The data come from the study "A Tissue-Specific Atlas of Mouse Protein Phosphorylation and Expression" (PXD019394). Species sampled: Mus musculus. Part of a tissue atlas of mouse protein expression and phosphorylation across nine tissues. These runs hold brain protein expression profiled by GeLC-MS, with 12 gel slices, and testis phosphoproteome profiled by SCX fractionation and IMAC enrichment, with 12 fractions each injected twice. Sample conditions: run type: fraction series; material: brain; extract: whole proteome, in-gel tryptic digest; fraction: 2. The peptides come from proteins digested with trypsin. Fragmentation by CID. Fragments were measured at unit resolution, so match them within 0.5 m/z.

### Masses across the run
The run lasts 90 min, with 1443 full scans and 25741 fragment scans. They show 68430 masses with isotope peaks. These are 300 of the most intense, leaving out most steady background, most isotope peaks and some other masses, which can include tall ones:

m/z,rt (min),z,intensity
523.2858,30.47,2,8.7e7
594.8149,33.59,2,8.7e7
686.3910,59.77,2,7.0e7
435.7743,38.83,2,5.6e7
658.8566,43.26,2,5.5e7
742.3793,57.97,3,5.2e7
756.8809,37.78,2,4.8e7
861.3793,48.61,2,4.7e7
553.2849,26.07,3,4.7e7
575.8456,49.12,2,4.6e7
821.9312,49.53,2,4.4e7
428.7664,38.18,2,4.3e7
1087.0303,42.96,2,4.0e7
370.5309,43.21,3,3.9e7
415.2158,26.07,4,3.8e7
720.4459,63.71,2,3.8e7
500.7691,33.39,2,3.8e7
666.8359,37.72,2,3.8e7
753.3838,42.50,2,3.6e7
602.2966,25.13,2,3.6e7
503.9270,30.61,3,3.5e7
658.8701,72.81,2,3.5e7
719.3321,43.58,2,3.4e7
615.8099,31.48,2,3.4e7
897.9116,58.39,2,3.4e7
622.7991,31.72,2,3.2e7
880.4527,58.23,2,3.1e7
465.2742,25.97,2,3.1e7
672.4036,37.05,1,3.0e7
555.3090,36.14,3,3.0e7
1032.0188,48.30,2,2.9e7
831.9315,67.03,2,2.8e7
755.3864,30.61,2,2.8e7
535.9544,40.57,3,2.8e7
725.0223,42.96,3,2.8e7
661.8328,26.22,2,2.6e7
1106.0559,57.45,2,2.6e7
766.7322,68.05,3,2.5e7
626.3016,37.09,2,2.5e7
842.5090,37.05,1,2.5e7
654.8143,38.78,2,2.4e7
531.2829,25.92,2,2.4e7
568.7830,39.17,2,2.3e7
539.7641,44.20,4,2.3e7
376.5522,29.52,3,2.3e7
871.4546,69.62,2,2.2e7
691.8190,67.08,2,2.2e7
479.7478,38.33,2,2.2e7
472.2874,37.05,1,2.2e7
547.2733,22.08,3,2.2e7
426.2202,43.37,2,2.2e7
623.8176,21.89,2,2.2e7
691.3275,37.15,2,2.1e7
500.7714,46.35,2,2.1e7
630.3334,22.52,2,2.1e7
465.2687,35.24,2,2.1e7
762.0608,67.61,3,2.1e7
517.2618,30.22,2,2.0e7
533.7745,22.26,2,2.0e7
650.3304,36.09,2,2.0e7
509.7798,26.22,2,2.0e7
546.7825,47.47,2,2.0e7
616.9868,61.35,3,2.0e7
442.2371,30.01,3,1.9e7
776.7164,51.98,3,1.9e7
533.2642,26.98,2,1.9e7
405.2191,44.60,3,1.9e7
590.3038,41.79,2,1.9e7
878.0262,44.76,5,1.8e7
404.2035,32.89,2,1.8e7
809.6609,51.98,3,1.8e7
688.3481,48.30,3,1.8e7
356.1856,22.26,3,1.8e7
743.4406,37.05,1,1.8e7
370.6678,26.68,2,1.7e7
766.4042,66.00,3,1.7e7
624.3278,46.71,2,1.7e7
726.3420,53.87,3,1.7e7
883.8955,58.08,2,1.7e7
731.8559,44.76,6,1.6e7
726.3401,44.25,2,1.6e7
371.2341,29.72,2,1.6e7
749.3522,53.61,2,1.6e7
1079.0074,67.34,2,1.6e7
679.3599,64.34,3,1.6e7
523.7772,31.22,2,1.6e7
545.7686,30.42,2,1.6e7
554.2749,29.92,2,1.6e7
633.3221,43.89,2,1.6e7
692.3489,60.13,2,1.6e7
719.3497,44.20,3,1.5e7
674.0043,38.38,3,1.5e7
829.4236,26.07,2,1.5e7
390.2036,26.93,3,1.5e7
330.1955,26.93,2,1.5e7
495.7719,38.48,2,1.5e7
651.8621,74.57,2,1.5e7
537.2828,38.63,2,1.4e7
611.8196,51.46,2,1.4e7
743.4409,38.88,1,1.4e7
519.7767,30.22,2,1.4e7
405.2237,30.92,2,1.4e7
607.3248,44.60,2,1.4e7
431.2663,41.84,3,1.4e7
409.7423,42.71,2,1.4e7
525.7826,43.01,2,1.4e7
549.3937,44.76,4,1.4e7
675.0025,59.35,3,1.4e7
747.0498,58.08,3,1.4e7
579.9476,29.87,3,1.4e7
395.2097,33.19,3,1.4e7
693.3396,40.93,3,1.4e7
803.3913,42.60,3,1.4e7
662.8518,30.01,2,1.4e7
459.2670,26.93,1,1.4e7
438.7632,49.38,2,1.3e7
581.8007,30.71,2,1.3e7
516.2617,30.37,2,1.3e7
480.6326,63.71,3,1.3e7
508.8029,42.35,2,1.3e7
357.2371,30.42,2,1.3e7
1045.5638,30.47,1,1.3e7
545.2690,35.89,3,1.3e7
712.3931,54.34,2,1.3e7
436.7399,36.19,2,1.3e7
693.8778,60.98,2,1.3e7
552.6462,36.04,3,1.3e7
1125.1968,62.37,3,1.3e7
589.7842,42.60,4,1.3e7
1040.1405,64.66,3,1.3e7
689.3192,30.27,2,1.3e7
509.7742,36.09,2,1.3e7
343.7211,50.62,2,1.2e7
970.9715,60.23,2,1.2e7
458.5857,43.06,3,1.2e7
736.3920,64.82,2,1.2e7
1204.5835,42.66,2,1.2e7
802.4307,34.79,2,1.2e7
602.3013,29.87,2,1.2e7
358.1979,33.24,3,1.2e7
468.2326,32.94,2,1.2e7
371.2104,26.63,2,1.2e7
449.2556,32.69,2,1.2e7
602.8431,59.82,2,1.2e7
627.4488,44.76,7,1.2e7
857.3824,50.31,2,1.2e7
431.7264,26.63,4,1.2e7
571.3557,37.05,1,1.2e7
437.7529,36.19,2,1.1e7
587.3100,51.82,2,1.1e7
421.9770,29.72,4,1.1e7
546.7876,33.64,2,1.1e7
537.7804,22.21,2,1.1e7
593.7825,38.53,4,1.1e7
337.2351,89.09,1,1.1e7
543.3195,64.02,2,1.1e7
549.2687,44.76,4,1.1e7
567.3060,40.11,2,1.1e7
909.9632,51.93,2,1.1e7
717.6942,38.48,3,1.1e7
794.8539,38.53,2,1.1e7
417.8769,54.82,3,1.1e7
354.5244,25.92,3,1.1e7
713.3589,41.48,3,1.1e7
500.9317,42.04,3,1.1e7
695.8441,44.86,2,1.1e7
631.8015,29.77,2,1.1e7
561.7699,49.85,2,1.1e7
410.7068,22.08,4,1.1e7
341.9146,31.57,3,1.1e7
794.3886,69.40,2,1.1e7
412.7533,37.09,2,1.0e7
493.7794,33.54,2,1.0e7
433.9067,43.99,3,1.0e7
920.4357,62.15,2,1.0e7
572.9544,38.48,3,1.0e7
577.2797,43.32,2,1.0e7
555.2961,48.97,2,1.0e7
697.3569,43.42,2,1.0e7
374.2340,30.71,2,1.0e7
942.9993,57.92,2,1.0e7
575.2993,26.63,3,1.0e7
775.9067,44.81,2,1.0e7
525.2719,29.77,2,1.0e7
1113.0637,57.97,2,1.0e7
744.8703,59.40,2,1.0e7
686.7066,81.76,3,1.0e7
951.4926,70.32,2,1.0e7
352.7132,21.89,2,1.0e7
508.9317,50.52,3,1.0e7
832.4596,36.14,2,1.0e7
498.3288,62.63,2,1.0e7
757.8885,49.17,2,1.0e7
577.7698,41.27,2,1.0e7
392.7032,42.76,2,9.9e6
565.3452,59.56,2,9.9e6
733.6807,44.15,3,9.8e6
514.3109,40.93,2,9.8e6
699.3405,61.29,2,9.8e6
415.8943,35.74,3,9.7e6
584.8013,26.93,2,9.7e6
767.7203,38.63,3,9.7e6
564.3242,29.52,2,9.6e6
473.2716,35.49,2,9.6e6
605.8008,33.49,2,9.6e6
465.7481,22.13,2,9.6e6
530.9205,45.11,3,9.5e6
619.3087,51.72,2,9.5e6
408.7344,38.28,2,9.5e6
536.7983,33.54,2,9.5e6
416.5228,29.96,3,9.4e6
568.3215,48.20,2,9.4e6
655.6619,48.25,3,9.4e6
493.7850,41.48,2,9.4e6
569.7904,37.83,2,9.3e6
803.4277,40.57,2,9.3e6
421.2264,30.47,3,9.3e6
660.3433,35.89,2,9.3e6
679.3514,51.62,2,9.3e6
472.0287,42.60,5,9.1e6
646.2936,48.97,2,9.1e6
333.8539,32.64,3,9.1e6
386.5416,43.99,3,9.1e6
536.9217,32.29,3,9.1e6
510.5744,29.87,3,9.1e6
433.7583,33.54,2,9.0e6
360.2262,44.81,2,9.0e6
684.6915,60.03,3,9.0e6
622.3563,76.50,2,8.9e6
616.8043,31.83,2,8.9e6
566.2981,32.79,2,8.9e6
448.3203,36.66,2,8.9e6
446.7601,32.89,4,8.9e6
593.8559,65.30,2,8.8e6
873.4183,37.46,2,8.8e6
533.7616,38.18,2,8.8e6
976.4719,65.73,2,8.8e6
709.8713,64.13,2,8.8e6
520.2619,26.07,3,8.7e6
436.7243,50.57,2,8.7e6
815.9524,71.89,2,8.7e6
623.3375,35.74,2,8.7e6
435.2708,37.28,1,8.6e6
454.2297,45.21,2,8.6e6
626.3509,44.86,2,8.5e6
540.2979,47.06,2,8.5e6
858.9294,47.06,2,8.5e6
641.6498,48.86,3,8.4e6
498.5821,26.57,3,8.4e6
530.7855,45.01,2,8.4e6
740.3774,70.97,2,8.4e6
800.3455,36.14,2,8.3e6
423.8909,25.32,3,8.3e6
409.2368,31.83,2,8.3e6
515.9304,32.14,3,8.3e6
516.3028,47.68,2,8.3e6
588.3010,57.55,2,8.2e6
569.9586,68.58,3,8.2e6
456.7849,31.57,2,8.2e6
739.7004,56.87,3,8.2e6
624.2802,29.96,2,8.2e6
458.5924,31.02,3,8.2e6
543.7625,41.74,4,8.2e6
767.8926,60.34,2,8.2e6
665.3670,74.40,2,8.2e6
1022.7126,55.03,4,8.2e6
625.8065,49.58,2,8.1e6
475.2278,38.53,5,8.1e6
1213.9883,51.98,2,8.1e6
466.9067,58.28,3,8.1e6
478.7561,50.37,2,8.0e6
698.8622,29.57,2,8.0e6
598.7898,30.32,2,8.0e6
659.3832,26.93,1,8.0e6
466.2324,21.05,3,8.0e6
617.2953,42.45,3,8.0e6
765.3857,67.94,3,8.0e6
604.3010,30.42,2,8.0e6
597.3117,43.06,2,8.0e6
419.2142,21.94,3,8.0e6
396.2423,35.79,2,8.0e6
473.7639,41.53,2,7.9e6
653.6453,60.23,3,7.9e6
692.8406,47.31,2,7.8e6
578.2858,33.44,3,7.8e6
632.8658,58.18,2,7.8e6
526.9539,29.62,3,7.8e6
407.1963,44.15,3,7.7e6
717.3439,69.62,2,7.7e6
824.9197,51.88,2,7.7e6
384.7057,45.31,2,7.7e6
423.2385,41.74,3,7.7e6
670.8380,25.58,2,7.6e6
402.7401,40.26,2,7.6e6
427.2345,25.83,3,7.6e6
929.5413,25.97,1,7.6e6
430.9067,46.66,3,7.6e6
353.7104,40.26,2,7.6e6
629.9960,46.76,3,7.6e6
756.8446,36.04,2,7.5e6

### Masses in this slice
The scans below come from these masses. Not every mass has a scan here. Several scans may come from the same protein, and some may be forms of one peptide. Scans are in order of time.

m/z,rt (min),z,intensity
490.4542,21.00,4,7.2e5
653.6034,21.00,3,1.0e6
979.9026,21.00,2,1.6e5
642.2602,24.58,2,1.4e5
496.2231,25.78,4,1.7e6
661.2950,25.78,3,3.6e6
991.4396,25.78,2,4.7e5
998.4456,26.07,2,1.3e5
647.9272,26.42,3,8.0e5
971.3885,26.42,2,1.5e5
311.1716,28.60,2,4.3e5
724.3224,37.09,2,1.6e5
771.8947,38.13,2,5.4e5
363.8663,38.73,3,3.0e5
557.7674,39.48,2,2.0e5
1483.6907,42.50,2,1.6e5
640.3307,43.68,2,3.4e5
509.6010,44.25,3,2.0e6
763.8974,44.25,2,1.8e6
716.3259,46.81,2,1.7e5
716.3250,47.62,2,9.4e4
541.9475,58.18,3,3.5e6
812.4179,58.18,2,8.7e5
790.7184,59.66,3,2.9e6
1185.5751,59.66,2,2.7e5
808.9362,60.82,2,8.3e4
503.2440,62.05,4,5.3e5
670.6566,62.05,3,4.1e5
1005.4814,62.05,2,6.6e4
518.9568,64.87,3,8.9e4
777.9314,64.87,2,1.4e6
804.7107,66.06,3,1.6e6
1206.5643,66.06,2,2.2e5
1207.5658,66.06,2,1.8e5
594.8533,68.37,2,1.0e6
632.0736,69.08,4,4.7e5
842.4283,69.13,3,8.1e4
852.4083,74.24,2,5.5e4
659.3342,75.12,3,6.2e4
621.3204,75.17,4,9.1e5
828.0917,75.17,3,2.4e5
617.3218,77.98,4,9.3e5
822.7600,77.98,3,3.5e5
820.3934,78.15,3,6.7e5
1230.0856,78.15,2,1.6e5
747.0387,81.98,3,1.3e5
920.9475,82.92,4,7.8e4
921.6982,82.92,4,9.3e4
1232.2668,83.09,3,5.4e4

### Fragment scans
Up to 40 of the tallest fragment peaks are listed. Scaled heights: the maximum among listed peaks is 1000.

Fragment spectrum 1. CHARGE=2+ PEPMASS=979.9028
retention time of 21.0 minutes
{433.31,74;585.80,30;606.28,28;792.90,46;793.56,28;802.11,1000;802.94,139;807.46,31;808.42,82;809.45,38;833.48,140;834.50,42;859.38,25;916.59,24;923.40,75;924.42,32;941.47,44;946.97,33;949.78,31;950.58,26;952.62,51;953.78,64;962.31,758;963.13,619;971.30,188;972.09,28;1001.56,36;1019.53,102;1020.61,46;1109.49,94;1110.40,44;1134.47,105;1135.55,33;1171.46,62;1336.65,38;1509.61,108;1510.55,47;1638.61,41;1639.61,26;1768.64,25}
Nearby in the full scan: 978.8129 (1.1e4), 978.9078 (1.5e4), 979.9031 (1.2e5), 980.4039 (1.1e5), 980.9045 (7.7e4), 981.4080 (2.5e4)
Labelled peaks: 433.31 y3, 833.48 y6, 1019.53 y8, 1134.47 y9, 1336.65 y11, 802.11 y13^2, 859.38 y14^2, 1001.56 y8-H2O, 792.90 y13-H2O^2, 606.28 b5-NH3, 807.46 b7-H2O, 808.42 b7-NH3, 923.40 b8-NH3, 1109.49 b10-NH3, 1509.61 b13-NH3, 1638.61 b14-NH3, 971.30 precursor-H2O^2, 809.45 b7-NH3+i, 834.50 y6+i, 924.42 b8-NH3+i, 1020.61 y8+i, 1110.40 b10-NH3+i, 1135.55 y9+i, 1510.55 b13-NH3+i, 1639.61 b14-NH3+i
Proposed sequence: QLDHESDDADREDEER (high)

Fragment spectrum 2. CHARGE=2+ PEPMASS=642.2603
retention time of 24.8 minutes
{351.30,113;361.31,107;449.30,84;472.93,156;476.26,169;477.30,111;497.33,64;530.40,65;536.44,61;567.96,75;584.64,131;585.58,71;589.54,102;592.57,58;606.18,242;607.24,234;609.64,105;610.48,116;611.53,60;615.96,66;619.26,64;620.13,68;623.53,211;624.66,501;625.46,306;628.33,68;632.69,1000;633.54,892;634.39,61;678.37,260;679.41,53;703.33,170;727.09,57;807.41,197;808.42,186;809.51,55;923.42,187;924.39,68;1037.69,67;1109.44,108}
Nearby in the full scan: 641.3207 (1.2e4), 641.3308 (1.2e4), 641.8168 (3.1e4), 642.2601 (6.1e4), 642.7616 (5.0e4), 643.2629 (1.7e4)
Labelled peaks: 361.31 y3, 476.26 y4, 678.37 y6, 807.41 y7, 472.93 y8^2, 530.40 y9^2, 477.30 b4, 606.18 b5, 808.42 b7, 923.42 b8, 1109.44 b10, 449.30 a4, 679.41 y6+i, 809.51 b7+i, 924.39 b8+i
Proposed sequence: (pyro)-QLDHESDDADR (very high)

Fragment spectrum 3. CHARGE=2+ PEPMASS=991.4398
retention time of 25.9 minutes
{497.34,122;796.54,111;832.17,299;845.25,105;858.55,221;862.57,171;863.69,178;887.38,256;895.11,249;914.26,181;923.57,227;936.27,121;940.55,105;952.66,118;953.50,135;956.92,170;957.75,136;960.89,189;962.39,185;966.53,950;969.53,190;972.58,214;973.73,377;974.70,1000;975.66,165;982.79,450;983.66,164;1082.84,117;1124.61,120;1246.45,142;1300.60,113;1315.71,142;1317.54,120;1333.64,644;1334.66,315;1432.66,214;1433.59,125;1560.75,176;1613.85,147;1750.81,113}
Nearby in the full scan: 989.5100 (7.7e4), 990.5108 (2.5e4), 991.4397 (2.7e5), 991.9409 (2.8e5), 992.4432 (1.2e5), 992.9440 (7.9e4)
Labelled peaks: 497.34 y4, 858.55 y7, 1246.45 y10, 1333.64 y11, 1432.66 y12, 1560.75 y13, 1124.61 b10, 1613.85 b14, 1750.81 b15, 969.53 y8-H2O, 982.79 precursor-H2O^2, 1334.66 y11+i, 1433.59 y12+i
Proposed sequence: HGNIQVSC(cam)VEC(cam)SNQHGR (very high)

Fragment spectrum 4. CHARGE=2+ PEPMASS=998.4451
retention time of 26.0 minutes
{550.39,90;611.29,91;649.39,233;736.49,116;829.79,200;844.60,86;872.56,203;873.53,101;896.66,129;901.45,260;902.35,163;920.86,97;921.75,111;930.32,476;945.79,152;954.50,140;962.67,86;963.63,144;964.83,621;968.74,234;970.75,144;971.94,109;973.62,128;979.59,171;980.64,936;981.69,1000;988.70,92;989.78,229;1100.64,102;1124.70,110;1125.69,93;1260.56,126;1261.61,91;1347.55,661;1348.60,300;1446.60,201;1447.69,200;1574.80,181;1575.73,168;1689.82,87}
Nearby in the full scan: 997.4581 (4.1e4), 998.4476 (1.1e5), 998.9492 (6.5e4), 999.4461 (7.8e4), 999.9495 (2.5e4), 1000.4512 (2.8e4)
Against scan 3, this peptide measures about 14.01 Da heavier. Recurring here: that scan's b10. Moved by the same mass: that scan's y7 to 872.56, y10 to 1260.56, y11 to 1347.55, y12 to 1446.60, y13 to 1574.80.
Labelled peaks: 611.29 y5, 872.56 y7, 1100.64 y9, 1260.56 y10, 1347.55 y11, 1446.60 y12, 1574.80 y13, 844.60 y14^2, 901.45 y15^2, 930.32 y16^2, 550.39 b5, 649.39 b6, 736.49 b7, 896.66 b8, 1124.70 b10, 989.78 precursor-H2O^2, 873.53 y7+i, 1125.69 b10+i, 1261.61 y10+i, 1348.60 y11+i, 1447.69 y12+i, 1575.73 y13+i
Proposed sequence: HGNIQVSC(cam)VEC(pam)SNQHGR (moderate)

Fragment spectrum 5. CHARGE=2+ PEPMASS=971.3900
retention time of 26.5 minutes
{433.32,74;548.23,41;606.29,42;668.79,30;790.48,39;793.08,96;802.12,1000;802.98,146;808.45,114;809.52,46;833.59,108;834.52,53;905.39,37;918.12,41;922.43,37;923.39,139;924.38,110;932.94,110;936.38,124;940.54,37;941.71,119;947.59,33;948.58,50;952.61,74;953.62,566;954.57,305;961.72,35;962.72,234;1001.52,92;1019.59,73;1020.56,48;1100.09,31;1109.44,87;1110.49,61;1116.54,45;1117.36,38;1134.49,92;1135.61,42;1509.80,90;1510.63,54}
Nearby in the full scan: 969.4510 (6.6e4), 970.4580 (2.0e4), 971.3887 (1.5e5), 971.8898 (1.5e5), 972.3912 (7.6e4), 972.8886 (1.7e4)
Relative to scan 1, the neutral mass is about 17.03 Da lighter. Shared peaks include scan 1's y3, y6, y8, y9 and y13^2.
Labelled peaks: 433.32 y3, 548.23 y4, 833.59 y6, 948.58 y7, 1019.59 y8, 1134.49 y9, 802.12 y13^2, 606.29 b5, 808.45 b7, 923.39 b8, 1109.44 b10, 1509.80 b13, 1001.52 y8-H2O, 1116.54 y9-H2O, 793.08 y13-H2O^2, 790.48 b7-H2O, 905.39 b8-H2O, 962.72 precursor-H2O^2, 809.52 b7+i, 834.52 y6+i, 1020.56 y8+i, 1110.49 b10+i, 1117.36 y9-H2O+i, 1135.61 y9+i, 1510.63 b13+i
Proposed sequence: (pyro)-QLDHESDDADREDEER (very high)

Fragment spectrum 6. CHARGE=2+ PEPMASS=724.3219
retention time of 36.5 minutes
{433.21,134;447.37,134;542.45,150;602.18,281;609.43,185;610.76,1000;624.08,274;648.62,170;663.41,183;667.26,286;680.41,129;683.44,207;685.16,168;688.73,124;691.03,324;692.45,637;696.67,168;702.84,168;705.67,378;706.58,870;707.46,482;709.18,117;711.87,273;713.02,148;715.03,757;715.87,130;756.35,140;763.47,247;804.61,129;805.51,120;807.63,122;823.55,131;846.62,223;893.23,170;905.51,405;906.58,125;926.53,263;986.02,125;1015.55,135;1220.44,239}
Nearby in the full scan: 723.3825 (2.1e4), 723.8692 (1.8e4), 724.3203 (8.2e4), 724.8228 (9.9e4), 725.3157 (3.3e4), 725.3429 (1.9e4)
Labelled peaks: 433.21 y4, 692.45 y6, 763.47 y7, 926.53 y8, 610.76 y10^2, 756.35 b6, 1015.55 b8, 667.26 b5-H2O or y11^2, 715.03 precursor-H2O^2
Proposed sequence: NIM(ox)M(ox)YAC(cam)VNATK (very high)

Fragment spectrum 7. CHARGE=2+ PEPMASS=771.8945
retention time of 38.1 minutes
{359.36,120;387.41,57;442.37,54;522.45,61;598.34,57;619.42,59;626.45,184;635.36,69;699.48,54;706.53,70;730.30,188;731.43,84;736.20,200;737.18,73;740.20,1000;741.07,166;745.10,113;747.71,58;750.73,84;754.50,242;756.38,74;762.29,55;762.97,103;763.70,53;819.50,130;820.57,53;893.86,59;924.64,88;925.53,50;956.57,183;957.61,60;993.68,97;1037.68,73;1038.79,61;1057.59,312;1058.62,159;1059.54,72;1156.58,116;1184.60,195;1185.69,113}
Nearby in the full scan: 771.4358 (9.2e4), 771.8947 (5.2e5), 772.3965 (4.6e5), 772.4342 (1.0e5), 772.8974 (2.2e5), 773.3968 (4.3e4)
Labelled peaks: 619.42 y5, 819.50 y7, 956.57 y8, 1057.59 y9, 1156.58 y10, 635.36 y11^2, 387.41 b4, 924.64 b9, 1037.68 b10, 1184.60 b11, 626.45 y11-H2O^2, 706.53 b7-H2O, 359.36 y3 or a4, 762.97 precursor-H2O^2, 820.57 y7+i, 925.53 b9+i, 957.61 y8+i, 1058.62 y9+i, 1185.69 b11+i
Proposed sequence: SSVLVTHAELM(ox)PDK (very high)

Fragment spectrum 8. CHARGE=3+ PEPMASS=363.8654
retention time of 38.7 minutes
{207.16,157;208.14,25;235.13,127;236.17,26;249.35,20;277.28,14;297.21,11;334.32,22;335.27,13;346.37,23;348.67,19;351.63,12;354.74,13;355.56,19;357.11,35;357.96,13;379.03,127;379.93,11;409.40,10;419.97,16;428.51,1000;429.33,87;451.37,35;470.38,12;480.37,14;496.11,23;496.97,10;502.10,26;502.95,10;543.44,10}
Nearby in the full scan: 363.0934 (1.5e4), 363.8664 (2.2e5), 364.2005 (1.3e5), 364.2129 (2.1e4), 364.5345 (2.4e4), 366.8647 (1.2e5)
Labelled peaks: 379.03 y6^2, 428.51 y7^2, 502.10 y8^2, 235.13 b2, 334.32 b3, 249.35 b4^2, 207.16 a2
Proposed sequence: SFVYLAHPR (very high)

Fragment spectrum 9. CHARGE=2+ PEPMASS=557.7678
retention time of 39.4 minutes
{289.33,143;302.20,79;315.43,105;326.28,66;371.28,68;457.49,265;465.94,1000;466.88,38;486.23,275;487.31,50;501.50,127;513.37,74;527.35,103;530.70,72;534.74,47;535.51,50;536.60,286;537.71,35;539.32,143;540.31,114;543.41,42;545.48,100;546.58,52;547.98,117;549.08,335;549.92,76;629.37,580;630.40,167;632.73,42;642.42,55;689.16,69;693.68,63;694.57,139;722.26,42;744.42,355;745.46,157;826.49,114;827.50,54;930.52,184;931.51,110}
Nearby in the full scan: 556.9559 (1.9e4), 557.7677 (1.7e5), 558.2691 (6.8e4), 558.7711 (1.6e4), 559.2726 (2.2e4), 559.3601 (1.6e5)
Labelled peaks: 289.33 y2, 629.37 y5, 315.43 y5^2, 744.42 y6, 930.52 y7, 465.94 y7^2, 501.50 y8^2, 371.28 b3, 486.23 b4, 826.49 b7, 549.08 precursor-H2O^2, 487.31 b4+i, 630.40 y5+i, 745.46 y6+i, 827.50 b7+i, 931.51 y7+i
Proposed sequence: LAWDPQDNR (very high)

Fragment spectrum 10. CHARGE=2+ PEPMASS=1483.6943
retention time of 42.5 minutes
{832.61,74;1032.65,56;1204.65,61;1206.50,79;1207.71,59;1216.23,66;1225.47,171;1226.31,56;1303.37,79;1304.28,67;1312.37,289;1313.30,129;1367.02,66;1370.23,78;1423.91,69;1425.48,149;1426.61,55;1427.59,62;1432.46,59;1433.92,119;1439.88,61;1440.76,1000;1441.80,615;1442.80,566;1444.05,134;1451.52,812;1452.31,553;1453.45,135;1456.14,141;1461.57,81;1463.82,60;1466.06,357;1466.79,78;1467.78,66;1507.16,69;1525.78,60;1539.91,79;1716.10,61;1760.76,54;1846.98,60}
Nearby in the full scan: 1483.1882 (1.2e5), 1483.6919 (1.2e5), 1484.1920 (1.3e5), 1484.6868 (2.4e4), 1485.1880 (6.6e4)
Labelled peaks: 832.61 y8, 1032.65 y10, 1206.50 y12, 1440.76 y14, 1539.91 y15, 1225.47 y24^2, 1312.37 y26^2, 1525.78 b15, 1846.98 b18, 1423.91 y14-NH3, 1441.80 y14+i
Proposed sequence: NLDSSPETSSSM(ox)SSVPHSSSIANLQTASK with an M+1 precursor (high)

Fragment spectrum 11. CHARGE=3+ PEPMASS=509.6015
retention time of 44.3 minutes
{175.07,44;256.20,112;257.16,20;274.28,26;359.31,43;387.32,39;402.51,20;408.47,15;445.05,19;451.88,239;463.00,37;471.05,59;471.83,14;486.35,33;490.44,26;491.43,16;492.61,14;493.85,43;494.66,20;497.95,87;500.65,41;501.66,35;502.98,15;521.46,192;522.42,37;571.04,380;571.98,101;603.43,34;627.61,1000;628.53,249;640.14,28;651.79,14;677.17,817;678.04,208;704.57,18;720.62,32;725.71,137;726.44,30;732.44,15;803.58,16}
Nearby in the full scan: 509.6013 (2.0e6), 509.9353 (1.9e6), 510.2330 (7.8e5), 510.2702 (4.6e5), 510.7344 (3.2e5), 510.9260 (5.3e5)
Compared with scan 7, this peptide measures about 15.99 Da lighter. Shared peaks include that scan's b4. Moved by the same mass, divided by the ion's charge: scan 7's y5 to 603.43, y11^2 to 627.61.
Labelled peaks: 359.31 y3, 490.44 y4, 603.43 y5, 471.05 y8^2, 521.46 y9^2, 571.04 y10^2, 627.61 y11^2, 677.17 y12^2, 451.88 y12^3, 720.62 y13^2, 175.07 b2, 274.28 b3, 387.32 b4, 486.35 b5, 463.00 b9^2, 256.20 b3-H2O
Proposed sequence: SSVLVTHAELMPDK (very high)

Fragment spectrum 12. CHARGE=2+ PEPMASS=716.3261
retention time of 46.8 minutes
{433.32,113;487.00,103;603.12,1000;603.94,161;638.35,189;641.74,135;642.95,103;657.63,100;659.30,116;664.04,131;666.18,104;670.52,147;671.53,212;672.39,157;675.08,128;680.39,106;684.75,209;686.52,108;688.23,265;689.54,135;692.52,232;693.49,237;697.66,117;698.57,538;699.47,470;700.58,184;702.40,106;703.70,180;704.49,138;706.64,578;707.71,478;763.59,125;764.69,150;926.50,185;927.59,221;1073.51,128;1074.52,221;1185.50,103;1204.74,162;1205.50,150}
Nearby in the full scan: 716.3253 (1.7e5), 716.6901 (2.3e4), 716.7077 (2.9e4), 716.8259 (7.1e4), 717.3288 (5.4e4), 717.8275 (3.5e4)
Compared with scan 6, this peptide measures about 15.99 Da lighter. Recurring here: scan 6's y4, y6, y7 and y8. Moved by the same mass, divided by the ion's charge: scan 6's y10^2 to 603.12.
Labelled peaks: 433.32 y4, 692.52 y6, 763.59 y7, 926.50 y8, 1073.51 y9, 1204.74 y10, 603.12 y10^2
Proposed sequence: NIMM(ox)YAC(cam)VNATK (very high)

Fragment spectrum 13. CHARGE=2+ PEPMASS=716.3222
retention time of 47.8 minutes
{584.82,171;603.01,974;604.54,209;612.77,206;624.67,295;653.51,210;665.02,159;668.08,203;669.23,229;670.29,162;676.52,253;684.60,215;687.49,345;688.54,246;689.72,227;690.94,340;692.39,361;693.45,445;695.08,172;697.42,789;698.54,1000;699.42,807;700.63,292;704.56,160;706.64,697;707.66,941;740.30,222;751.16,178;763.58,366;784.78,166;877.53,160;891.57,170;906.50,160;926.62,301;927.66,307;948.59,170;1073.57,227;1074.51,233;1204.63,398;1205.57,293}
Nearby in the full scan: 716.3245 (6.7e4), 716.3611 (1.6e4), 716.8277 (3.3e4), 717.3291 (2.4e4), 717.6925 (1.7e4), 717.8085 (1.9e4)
The same precursor as scan 12. Shared peaks include that scan's y6, y7, y8, y9, y10 and y10^2.
Labelled peaks: 692.39 y6, 763.58 y7, 926.62 y8, 1073.57 y9, 1204.63 y10, 603.01 y10^2, 669.23 b5, 740.30 b6, 707.66 precursor-H2O^2, 1205.57 y10+i
Proposed sequence: NIMM(ox)YAC(cam)VNATK (high)

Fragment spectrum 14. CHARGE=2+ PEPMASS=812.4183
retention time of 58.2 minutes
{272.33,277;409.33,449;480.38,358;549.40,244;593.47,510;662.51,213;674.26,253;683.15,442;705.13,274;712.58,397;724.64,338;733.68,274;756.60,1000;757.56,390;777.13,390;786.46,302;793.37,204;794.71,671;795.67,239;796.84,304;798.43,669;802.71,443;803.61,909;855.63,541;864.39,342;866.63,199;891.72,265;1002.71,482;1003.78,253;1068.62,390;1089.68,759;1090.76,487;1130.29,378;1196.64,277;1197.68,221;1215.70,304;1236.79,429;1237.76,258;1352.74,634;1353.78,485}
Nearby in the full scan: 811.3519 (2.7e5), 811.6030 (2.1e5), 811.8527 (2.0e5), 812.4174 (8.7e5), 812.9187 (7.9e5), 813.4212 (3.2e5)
Labelled peaks: 272.33 y2, 409.33 y3, 480.38 y4, 593.47 y5, 756.60 y6, 855.63 y7, 1002.71 y8, 1089.68 y9, 1236.79 y10, 683.15 y11^2, 733.68 y12^2, 777.13 y13^2, 1215.70 b11, 1352.74 b12, 674.26 y11-H2O^2, 803.61 precursor-H2O^2, 757.56 y6+i, 1003.78 y8+i, 1090.76 y9+i, 1237.76 y10+i, 1353.78 b12+i
Proposed sequence: ASTQFSFVYLAHPR (very high)

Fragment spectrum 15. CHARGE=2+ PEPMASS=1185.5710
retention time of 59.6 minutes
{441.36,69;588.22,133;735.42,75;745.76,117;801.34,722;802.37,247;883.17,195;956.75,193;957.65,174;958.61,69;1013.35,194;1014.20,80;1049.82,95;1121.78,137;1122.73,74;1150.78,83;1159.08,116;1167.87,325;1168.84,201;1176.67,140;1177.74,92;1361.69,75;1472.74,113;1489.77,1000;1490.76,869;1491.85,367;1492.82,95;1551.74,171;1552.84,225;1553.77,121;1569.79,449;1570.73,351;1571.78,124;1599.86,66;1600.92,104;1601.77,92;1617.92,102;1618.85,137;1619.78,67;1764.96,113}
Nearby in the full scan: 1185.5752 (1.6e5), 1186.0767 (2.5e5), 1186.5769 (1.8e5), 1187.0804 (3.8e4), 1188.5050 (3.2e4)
Labelled peaks: 801.34 y7, 1489.77 y13, 745.76 y13^2, 1617.92 y14, 1764.96 y15, 883.17 y15^2, 956.75 y16^2, 1013.35 y17^2, 1569.79 b13, 1472.74 y13-NH3, 1599.86 y14-H2O, 441.36 b4-H2O, 588.22 b5-H2O, 735.42 b6-H2O, 1551.74 b13-H2O, 1552.84 b13-NH3, 1176.67 precursor-H2O^2, 802.37 y7+i, 1490.76 y13+i, 1553.77 b13-NH3+i, 1570.73 b13+i
Proposed sequence: ESEIFFQPSQGYRPPPFSEK (high)

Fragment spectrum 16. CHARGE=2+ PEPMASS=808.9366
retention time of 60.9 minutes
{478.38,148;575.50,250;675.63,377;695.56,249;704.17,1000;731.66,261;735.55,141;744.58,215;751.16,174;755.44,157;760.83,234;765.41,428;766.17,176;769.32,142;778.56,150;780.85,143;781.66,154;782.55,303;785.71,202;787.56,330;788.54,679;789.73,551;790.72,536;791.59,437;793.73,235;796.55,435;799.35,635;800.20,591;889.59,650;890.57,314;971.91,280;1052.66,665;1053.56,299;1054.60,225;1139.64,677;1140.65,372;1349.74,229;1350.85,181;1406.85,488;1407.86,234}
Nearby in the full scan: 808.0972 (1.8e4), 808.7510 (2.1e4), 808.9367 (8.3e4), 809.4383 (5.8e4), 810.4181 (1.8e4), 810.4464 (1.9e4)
Labelled peaks: 575.50 y5, 731.66 y7, 788.54 y8, 889.59 y9, 1052.66 y10, 1139.64 y11, 1349.74 y13, 675.63 y13^2, 1406.85 y14, 704.17 y14^2, 760.83 y15^2, 478.38 b5, 890.57 y9+i, 1053.56 y10+i, 1140.65 y11+i, 1350.85 y13+i, 1407.86 y14+i
Proposed sequence: PIGPLSYTGGVSELAR (very high)

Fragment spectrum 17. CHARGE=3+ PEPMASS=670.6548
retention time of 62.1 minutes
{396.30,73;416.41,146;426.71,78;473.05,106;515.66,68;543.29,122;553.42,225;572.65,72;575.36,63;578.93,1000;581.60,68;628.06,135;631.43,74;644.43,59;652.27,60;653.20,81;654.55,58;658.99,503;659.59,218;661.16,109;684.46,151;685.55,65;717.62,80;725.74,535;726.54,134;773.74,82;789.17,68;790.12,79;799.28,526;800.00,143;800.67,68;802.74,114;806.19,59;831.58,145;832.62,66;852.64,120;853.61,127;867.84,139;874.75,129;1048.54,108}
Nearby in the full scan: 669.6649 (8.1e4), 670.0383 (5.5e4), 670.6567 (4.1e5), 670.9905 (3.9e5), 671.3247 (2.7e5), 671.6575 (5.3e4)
Labelled peaks: 416.41 y3, 553.42 y4, 684.46 y5, 831.58 y6, 473.05 y7^2, 631.43 y10^2, 725.74 y12^2, 799.28 y13^2, 867.84 y14^2, 578.93 y14^3, 628.06 y15^3, 396.30 b3-H2O, 543.29 b4-H2O, 644.43 b5-H2O, 1048.54 b9-H2O, 581.60 b10-H2O^2, 789.17 b13-H2O^2, 685.55 y5+i, 832.62 y6+i
Proposed sequence: EFHFTSSTEIFMHQLR (very high)

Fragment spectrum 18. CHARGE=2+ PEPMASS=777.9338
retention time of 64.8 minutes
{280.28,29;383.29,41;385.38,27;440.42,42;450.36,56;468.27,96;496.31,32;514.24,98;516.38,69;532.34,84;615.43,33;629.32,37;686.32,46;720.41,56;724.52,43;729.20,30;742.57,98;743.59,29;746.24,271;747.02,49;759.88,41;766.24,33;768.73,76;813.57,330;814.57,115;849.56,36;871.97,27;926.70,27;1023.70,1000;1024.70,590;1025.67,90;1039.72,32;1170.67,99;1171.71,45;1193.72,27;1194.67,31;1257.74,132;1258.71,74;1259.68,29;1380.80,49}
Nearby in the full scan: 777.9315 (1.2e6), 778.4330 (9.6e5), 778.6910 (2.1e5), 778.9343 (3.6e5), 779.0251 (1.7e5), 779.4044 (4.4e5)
Labelled peaks: 516.38 y4, 615.43 y5, 813.57 y7, 926.70 y8, 1023.70 y9, 1170.67 y10, 1257.74 y11, 532.34 b5, 629.32 b6, 742.57 b7, 1039.72 b10, 1380.80 b13, 280.28 b3-H2O, 514.24 b5-H2O, 724.52 b7-H2O, 743.59 b7+i, 814.57 y7+i, 1024.70 y9+i, 1171.71 y10+i, 1258.71 y11+i
Proposed sequence: PSISM(ox)PLPTVLLDR (very high)

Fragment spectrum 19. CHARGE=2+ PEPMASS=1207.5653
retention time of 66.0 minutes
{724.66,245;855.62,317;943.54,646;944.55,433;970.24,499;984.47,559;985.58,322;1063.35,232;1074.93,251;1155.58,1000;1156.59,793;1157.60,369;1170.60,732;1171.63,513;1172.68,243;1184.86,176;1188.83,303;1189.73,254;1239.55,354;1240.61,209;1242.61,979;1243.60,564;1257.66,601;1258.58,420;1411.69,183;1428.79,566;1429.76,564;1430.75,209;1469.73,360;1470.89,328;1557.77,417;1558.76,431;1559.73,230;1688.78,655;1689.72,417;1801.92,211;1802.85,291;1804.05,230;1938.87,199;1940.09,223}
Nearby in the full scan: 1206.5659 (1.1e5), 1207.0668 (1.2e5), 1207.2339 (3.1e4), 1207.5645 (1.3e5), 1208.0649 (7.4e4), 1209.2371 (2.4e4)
Labelled peaks: 943.54 y9, 1155.58 y11, 1242.61 y12, 1428.79 y13, 1557.77 y14, 1688.78 y15, 1801.92 y16, 1938.87 y17, 970.24 y17^2, 1063.35 y19^2, 855.62 b8, 984.47 b9, 1170.60 b10, 1257.66 b11, 1469.73 b13, 1411.69 y13-NH3, 944.55 y9+i, 985.58 b9+i, 1156.59 y11+i, 1171.63 b10+i, 1243.60 y12+i, 1258.58 b11+i, 1429.76 y13+i, 1470.89 b13+i, 1558.76 y14+i, 1689.72 y15+i, 1802.85 y16+i
Proposed sequence: TSVSVHLMEWSPDGEYFATAGK with an M+2 precursor (high)

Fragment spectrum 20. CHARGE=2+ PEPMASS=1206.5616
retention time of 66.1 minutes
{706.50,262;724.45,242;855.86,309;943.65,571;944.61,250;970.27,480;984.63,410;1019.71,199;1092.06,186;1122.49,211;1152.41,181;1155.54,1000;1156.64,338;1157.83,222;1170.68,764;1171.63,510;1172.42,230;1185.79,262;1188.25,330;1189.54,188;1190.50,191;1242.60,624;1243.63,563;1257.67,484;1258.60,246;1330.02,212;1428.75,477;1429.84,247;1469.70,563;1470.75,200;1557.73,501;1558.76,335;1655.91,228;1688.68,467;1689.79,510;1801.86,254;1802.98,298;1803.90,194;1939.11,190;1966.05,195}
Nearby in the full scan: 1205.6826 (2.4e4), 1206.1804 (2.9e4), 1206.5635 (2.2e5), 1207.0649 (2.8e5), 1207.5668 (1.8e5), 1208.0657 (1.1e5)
Labelled peaks: 943.65 y9, 1155.54 y11, 1242.60 y12, 1428.75 y13, 1557.73 y14, 1688.68 y15, 1801.86 y16, 1939.11 y17, 970.27 y17^2, 1019.71 y18^2, 724.45 b7, 984.63 b9, 1170.68 b10, 1257.67 b11, 1469.70 b13, 1655.91 b15, 1966.05 b17, 706.50 b7-H2O, 944.61 y9+i, 1156.64 y11+i, 1171.63 b10+i, 1243.63 y12+i, 1258.60 b11+i, 1429.84 y13+i, 1470.75 b13+i, 1558.76 y14+i, 1689.79 y15+i, 1802.98 y16+i
Proposed sequence: TSVSVHLMEWSPDGEYFATAGK (very high)

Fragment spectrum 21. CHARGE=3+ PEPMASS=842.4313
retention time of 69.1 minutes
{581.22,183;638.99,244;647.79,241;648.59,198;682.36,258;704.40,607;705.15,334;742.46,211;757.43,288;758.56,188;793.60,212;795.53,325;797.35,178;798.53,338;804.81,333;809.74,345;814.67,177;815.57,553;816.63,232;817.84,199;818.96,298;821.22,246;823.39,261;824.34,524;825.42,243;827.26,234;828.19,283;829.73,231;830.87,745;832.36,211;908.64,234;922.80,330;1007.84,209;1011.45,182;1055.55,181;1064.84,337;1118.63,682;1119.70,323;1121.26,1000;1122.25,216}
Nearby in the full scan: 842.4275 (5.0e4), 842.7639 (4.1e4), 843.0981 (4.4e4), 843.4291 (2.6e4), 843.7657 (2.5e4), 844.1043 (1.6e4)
Labelled peaks: 581.22 y5, 682.36 y6, 795.53 y7, 908.64 y8, 1118.63 y10, 1064.84 y19^2, 1121.26 y20^2, 647.79 b11^2, 704.40 b12^2, 809.74 b14^2, 922.80 b16^2, 798.53 b21^3, 638.99 b11-H2O^2, 793.60 y21^3 or b7-H2O, 1007.84 y18^2 or b18-H2O^2, 1119.70 y10+i
Proposed sequence: FHLNDLAC(cam)HSVLPLLLTSSHHN (high)

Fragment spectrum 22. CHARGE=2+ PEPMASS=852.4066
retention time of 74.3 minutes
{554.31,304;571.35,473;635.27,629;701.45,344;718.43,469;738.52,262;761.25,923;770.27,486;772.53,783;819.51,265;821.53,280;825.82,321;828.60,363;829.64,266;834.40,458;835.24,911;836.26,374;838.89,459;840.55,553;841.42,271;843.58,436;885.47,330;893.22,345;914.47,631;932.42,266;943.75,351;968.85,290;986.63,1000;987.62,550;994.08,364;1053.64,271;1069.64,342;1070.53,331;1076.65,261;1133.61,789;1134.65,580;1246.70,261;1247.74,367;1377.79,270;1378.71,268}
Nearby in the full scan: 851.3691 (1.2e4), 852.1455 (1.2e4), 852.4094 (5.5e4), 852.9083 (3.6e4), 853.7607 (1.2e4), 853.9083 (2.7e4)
Labelled peaks: 635.27 y6, 772.53 y7, 885.47 y8, 986.63 y9, 1133.61 y10, 1246.70 y11, 1377.79 y12, 571.35 b5, 718.43 b6, 819.51 b7, 932.42 b8, 1069.64 b9, 554.31 b5-NH3, 1247.74 b11-H2O, 843.58 precursor-H2O^2, 987.62 y9+i, 1134.65 y10+i, 1378.71 y12+i
Proposed sequence: NPDMLFTIHPVDGTF (very high)

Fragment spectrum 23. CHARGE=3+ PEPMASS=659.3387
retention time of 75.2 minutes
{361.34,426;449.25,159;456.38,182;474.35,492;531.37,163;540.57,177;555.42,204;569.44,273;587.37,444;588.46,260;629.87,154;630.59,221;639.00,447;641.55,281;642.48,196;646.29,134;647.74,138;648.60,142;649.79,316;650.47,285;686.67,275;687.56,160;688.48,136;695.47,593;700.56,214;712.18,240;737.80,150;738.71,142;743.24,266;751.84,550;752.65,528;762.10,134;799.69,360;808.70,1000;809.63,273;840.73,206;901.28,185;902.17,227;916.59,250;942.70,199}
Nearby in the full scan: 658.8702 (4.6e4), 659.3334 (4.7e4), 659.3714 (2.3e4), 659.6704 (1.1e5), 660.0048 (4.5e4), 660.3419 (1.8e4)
Labelled peaks: 361.34 y2, 474.35 y3, 587.37 y4, 700.56 y5, 916.59 y7, 540.57 y8^2, 449.25 b8^2, 639.00 b11^2, 695.47 b12^2, 751.84 b13^2, 808.70 b14^2, 456.38 y3-H2O, 569.44 y4-H2O, 629.87 b11-H2O^2, 799.69 b14-H2O^2
Proposed sequence: TFHDPN(deam)AIYSELILWR (moderate)

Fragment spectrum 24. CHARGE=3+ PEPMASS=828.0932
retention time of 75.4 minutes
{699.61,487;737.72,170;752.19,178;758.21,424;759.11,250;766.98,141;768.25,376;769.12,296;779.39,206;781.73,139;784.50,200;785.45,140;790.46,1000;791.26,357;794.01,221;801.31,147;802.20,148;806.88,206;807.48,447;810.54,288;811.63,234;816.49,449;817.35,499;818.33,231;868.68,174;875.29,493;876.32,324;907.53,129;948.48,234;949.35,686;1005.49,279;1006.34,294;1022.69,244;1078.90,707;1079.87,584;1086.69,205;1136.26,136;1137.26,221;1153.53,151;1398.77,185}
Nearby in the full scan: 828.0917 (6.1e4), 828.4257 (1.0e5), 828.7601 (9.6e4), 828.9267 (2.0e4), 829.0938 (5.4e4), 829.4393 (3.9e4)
Labelled peaks: 1086.69 y9, 699.61 y12^2, 768.25 y13^2, 875.29 y15^2, 1005.49 y17^2, 1078.90 y18^2, 1136.26 y19^2, 790.46 y20^3, 817.35 b7-H2O, 948.48 b8 or y16^2, 818.33 b7-H2O+i
Proposed sequence: NPDM(ox)LFTIHPVDGTFLVWHVK (high)

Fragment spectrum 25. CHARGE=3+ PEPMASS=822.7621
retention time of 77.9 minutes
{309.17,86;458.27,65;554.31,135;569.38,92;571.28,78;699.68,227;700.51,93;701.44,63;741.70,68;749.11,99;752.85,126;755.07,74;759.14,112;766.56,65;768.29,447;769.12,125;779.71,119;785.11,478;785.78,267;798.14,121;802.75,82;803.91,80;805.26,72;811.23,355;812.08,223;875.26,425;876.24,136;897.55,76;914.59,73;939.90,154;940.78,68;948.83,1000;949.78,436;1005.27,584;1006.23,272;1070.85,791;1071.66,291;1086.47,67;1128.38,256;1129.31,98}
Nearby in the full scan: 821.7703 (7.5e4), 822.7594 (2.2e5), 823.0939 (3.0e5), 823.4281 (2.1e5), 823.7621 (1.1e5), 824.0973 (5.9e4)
Against scan 24, the neutral mass is about 15.99 Da lighter. Shared peaks include scan 24's y9, y12^2, y13^2, y15^2 and y17^2. Moved by the same mass, divided by the ion's charge: scan 24's y18^2 to 1070.85, y19^2 to 1128.38, y20^3 to 785.11.
Labelled peaks: 569.38 y4, 1086.47 y9, 699.68 y12^2, 768.29 y13^2, 875.26 y15^2, 948.83 y16^2, 1005.27 y17^2, 1070.85 y18^2, 1128.38 y19^2, 785.11 y20^3, 458.27 b4, 571.28 b5, 759.14 y13-H2O^2, 309.17 b3-H2O, 554.31 b5-NH3, 914.59 b8-H2O
Proposed sequence: NPDMLFTIHPVDGTFLVWHVK (high)

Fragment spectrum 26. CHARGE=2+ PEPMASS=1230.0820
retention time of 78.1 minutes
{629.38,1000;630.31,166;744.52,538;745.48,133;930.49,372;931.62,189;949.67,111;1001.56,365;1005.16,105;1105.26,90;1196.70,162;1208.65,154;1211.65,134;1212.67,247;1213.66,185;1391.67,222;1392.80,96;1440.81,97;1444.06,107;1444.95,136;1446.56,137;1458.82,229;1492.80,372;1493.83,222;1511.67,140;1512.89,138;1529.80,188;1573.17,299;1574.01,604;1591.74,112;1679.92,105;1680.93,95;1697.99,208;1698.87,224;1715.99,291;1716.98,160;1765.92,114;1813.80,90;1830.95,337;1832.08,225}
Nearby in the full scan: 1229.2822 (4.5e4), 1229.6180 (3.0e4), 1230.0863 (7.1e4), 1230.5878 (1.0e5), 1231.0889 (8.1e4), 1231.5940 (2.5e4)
Relative to scan 9, the neutral mass is about 1344.63 Da heavier. Recurring here: scan 9's y5, y6 and y7. Shifted by that mass: scan 9's b3 to 1715.99 (b15 here), b4 to 1830.95 (b16 here).
Labelled peaks: 629.38 y5, 744.52 y6, 930.49 y7, 1001.56 y8, 1391.67 y11, 1492.80 y12, 1591.74 y13, 1765.92 y15, 1458.82 b13, 1529.80 b14, 1715.99 b15, 1830.95 b16, 1211.65 y10-NH3, 949.67 b9-H2O, 1440.81 b13-H2O, 1697.99 b15-H2O, 630.31 y5+i, 745.48 y6+i, 931.62 y7+i, 1392.80 y11+i, 1493.83 y12+i, 1716.98 b15+i, 1832.08 b16+i
Proposed sequence: TGQFFLSSVTYNLAWDPQDNR (high)

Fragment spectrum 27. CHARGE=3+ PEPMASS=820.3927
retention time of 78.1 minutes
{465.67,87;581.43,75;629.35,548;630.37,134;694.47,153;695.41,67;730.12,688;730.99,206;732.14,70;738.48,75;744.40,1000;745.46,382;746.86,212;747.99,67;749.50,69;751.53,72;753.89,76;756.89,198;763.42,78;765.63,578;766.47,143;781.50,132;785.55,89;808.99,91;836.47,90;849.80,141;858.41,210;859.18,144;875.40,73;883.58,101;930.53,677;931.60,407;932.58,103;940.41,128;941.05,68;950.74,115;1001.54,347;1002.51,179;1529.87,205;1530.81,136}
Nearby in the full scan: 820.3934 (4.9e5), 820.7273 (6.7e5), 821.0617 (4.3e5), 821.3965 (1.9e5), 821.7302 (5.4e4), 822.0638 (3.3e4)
The same neutral mass as scan 26, at another charge and at about the same time. The peaks in common include that scan's b14, y5, y6, y7 and y8.
Labelled peaks: 629.35 y5, 744.40 y6, 930.53 y7, 465.67 y7^2, 1001.54 y8, 746.86 y12^2, 883.58 y15^2, 940.41 y16^2, 581.43 b5, 694.47 b6, 781.50 b7, 730.12 b13^2, 1529.87 b14, 765.63 b14^2, 858.41 b15^2, 763.42 b7-H2O, 849.80 b15-H2O^2, 630.37 y5+i, 695.41 b6+i, 745.46 y6+i, 931.60 y7+i, 1002.51 y8+i, 1530.81 b14+i
Proposed sequence: TGQFFLSSVTYNLAWDPQDNR (high)

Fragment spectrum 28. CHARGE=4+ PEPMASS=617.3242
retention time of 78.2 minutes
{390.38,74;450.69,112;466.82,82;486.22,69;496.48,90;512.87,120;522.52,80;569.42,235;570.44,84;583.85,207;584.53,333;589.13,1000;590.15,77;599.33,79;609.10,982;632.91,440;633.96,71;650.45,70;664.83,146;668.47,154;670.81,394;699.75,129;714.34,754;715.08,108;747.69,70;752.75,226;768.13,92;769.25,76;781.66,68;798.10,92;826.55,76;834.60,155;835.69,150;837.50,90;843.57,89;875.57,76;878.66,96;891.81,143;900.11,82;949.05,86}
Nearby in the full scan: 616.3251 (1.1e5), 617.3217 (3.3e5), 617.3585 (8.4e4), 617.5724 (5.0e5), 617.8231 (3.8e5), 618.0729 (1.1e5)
The same neutral mass as scan 25, at another charge and at about the same time. The peaks in common include that scan's y4, y12^2 and y13^2.
Labelled peaks: 569.42 y4, 668.47 y5, 781.66 y6, 699.75 y12^2, 768.13 y13^2, 632.91 y16^3, 670.81 y17^3, 714.34 y18^3, 752.75 y19^3, 843.57 b15^2, 900.11 b16^2, 650.45 y5-H2O, 834.60 b15-H2O^2, 466.82 y12^3 or b8^2, 583.85 b10^2 or y15^3, 570.44 y4+i
Proposed sequence: NPDMLFTIHPVDGTFLVWHVK (very high)

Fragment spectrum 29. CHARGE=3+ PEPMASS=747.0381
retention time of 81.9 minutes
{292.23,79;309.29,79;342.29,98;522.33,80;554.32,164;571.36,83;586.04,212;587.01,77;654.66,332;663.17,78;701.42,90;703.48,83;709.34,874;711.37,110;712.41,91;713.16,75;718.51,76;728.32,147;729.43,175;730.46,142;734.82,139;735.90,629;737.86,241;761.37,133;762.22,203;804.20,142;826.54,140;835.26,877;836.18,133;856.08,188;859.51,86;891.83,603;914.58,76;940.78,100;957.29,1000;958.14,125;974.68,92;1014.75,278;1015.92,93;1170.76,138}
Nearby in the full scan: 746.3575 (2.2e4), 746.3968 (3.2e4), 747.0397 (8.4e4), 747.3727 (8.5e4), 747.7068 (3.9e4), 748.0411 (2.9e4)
Compared with scan 25, the neutral mass is about 227.17 Da lighter. The peaks in common include that scan's b5. Moved by the same mass, divided by the ion's charge: scan 25's y4 to 342.29 (y2 here), y9 to 859.51 (y7 here), y12^2 to 586.04 (y10^2 here), y13^2 to 654.66 (y11^2 here), y16^2 to 835.26 (y14^2 here).
Labelled peaks: 342.29 y2, 554.32 y4, 701.42 y5, 859.51 y7, 974.68 y8, 1170.76 y10, 586.04 y10^2, 654.66 y11^2, 835.26 y14^2, 891.83 y15^2, 957.29 y16^2, 1014.75 y17^2, 709.34 y18^3, 571.36 b5, 718.51 b6, 309.29 b3-H2O, 914.58 b8-H2O, 940.78 b17-H2O^2
Proposed sequence: NPDMLFTIHPVDGTFLVWH (very high)

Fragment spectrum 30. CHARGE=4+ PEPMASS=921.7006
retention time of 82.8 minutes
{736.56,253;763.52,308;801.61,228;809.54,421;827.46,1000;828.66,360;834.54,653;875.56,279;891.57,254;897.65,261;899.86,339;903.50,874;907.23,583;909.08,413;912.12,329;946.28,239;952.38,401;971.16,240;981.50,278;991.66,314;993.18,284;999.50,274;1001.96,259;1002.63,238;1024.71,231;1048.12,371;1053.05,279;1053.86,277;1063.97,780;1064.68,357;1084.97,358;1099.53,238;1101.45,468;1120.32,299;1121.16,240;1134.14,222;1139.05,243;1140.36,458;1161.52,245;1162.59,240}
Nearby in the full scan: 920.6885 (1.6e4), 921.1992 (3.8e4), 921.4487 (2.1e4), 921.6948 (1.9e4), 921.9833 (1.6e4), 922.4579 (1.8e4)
Labelled peaks: 763.52 y8, 834.54 y9, 907.23 y18^2, 971.16 y19^2, 1063.97 y21^2, 827.46 b7, 991.66 b17^2, 1002.63 y11-H2O, 828.66 b7+i
Proposed sequence: LWAETLLPEDC(cam)LLGEQIC(cam)ETTTSSVASNLSSAGK with an M+3 precursor (low)

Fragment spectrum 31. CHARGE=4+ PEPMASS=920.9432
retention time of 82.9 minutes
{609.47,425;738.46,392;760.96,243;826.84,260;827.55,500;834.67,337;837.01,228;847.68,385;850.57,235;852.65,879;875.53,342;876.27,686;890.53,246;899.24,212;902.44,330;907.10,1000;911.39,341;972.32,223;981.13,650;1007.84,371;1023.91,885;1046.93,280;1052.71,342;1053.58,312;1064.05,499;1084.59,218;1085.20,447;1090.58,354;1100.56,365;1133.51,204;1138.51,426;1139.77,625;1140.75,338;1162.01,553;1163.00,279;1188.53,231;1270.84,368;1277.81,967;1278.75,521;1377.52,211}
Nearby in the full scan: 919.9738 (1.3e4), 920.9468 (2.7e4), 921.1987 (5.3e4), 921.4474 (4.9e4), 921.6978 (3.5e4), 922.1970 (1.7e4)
Labelled peaks: 834.67 y9, 850.57 y17^2, 907.10 y18^2, 1064.05 y21^2, 827.55 b7
Proposed sequence: LWAETLLPEDC(cam)LLGEQIC(cam)ETTTSSVASNLSSAGK (low)

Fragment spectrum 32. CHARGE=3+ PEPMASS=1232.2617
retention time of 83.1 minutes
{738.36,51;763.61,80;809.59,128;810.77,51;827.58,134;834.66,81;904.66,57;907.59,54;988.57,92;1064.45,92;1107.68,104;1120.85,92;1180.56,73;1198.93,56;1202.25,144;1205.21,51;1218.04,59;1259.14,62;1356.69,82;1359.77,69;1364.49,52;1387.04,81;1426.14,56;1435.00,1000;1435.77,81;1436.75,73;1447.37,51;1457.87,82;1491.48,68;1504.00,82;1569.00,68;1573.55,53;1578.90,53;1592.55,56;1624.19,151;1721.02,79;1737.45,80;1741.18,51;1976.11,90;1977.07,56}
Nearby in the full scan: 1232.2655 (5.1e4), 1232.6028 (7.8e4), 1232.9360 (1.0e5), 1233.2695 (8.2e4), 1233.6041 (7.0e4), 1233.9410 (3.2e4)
Labelled peaks: 763.61 y8, 834.66 y9, 1107.68 y12, 1064.45 y21^2, 1120.85 y22^2, 1435.00 y27^2, 1491.48 y28^2, 827.58 b7, 1569.00 b13, 1624.19 b29^2, 809.59 b7-H2O, 1457.87 b26-H2O^2, 1737.45 b32-H2O^2, 810.77 b7-H2O+i
Proposed sequence: LWAETLLPEDC(pam)LLGEQIC(cam)ETTTSSVASNLSSAGK (very low)

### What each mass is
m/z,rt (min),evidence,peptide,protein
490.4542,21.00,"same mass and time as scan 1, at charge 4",QLDHESDDADREDEER,Dmxl2
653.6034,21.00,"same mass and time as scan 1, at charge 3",QLDHESDDADREDEER,Dmxl2
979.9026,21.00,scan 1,QLDHESDDADREDEER,Dmxl2
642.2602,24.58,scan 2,(pyro)-QLDHESDDADR,Dmxl2
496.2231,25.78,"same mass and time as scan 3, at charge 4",HGNIQVSC(cam)VEC(cam)SNQHGR,Dmxl2
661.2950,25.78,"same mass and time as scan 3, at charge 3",HGNIQVSC(cam)VEC(cam)SNQHGR,Dmxl2
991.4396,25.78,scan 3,HGNIQVSC(cam)VEC(cam)SNQHGR,Dmxl2
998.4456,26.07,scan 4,HGNIQVSC(cam)VEC(pam)SNQHGR (uncertain),"Dmxl2, if the peptide is right"
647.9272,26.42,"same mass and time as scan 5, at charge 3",(pyro)-QLDHESDDADREDEER,Dmxl2
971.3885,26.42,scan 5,(pyro)-QLDHESDDADREDEER,Dmxl2
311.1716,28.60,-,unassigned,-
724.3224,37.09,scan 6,NIM(ox)M(ox)YAC(cam)VNATK,Dmxl2
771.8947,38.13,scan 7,SSVLVTHAELM(ox)PDK,Dmxl2
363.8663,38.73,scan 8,SFVYLAHPR,Dmxl2 (or a close relative)
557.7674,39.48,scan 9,LAWDPQDNR,Dmxl2
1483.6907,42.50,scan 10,NLDSSPETSSSM(ox)SSVPHSSSIANLQTASK with an M+1 precursor,Dmxl2
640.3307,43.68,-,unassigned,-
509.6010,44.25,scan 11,SSVLVTHAELMPDK,Dmxl2
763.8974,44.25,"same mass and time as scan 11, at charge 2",SSVLVTHAELMPDK,Dmxl2
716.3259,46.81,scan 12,NIMM(ox)YAC(cam)VNATK,Dmxl2
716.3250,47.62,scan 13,NIMM(ox)YAC(cam)VNATK,Dmxl2
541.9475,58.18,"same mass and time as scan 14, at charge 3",ASTQFSFVYLAHPR,Dmxl2
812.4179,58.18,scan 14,ASTQFSFVYLAHPR,Dmxl2
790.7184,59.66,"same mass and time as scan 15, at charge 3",ESEIFFQPSQGYRPPPFSEK,Dmxl2
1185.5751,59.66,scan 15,ESEIFFQPSQGYRPPPFSEK,Dmxl2
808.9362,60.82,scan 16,PIGPLSYTGGVSELAR,Dmxl2
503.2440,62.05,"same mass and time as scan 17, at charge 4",EFHFTSSTEIFMHQLR,Dmxl2
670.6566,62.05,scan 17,EFHFTSSTEIFMHQLR,Dmxl2
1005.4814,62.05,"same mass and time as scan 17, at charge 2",EFHFTSSTEIFMHQLR,Dmxl2
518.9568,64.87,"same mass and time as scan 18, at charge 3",PSISM(ox)PLPTVLLDR,Dmxl2
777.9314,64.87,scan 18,PSISM(ox)PLPTVLLDR,Dmxl2
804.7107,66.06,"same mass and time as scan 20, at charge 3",TSVSVHLMEWSPDGEYFATAGK,Dmxl2
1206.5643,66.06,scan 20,TSVSVHLMEWSPDGEYFATAGK,Dmxl2
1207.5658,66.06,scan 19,TSVSVHLMEWSPDGEYFATAGK with an M+2 precursor,Dmxl2
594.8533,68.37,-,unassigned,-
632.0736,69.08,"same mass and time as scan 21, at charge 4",FHLNDLAC(cam)HSVLPLLLTSSHHN,Dmxl2
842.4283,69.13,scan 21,FHLNDLAC(cam)HSVLPLLLTSSHHN,Dmxl2
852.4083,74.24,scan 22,NPDMLFTIHPVDGTF,Dmxl2
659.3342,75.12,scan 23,TFHDPN(deam)AIYSELILWR (uncertain),"Dmxl2, if the peptide is right"
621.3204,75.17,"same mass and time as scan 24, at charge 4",NPDM(ox)LFTIHPVDGTFLVWHVK,Dmxl2
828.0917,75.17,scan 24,NPDM(ox)LFTIHPVDGTFLVWHVK,Dmxl2
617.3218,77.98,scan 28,NPDMLFTIHPVDGTFLVWHVK,Dmxl2
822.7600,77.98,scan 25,NPDMLFTIHPVDGTFLVWHVK,Dmxl2
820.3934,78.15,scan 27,TGQFFLSSVTYNLAWDPQDNR,Dmxl2
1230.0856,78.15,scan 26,TGQFFLSSVTYNLAWDPQDNR,Dmxl2
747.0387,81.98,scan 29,NPDMLFTIHPVDGTFLVWH,Dmxl2
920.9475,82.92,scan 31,LWAETLLPEDC(cam)LLGEQIC(cam)ETTTSSVASNLSSAGK (uncertain),"Dmxl2, if the peptide is right"
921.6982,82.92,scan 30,LWAETLLPEDC(cam)LLGEQIC(cam)ETTTSSVASNLSSAGK with an M+3 precursor (uncertain),"Dmxl2, if the peptide is right"
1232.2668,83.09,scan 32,LWAETLLPEDC(pam)LLGEQIC(cam)ETTTSSVASNLSSAGK (only a guess),"Dmxl2, if the peptide is right"

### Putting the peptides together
- Scans 1, 2, 3, 5, 6, 7, 8, 9, 10, 11, 12, 13, 14, 15, 16, 17, 18, 19, 20, 21, 22, 24, 25, 26, 27, 28 and 29: 19 peptides of DmX-like protein 2 (Dmxl2, Q8BPN8). These scans cover residues 55-71, 104-124, 168-189, 220-233, 325-338, 397-412, 418-433, 480-493, 505-525, 561-572, 650-671, 731-746, 873-892 and 942-970 of its 3032 residues. 1 of the peptides could also come from a close relative. Scans 4, 23, 30, 31 and 32 may belong here too.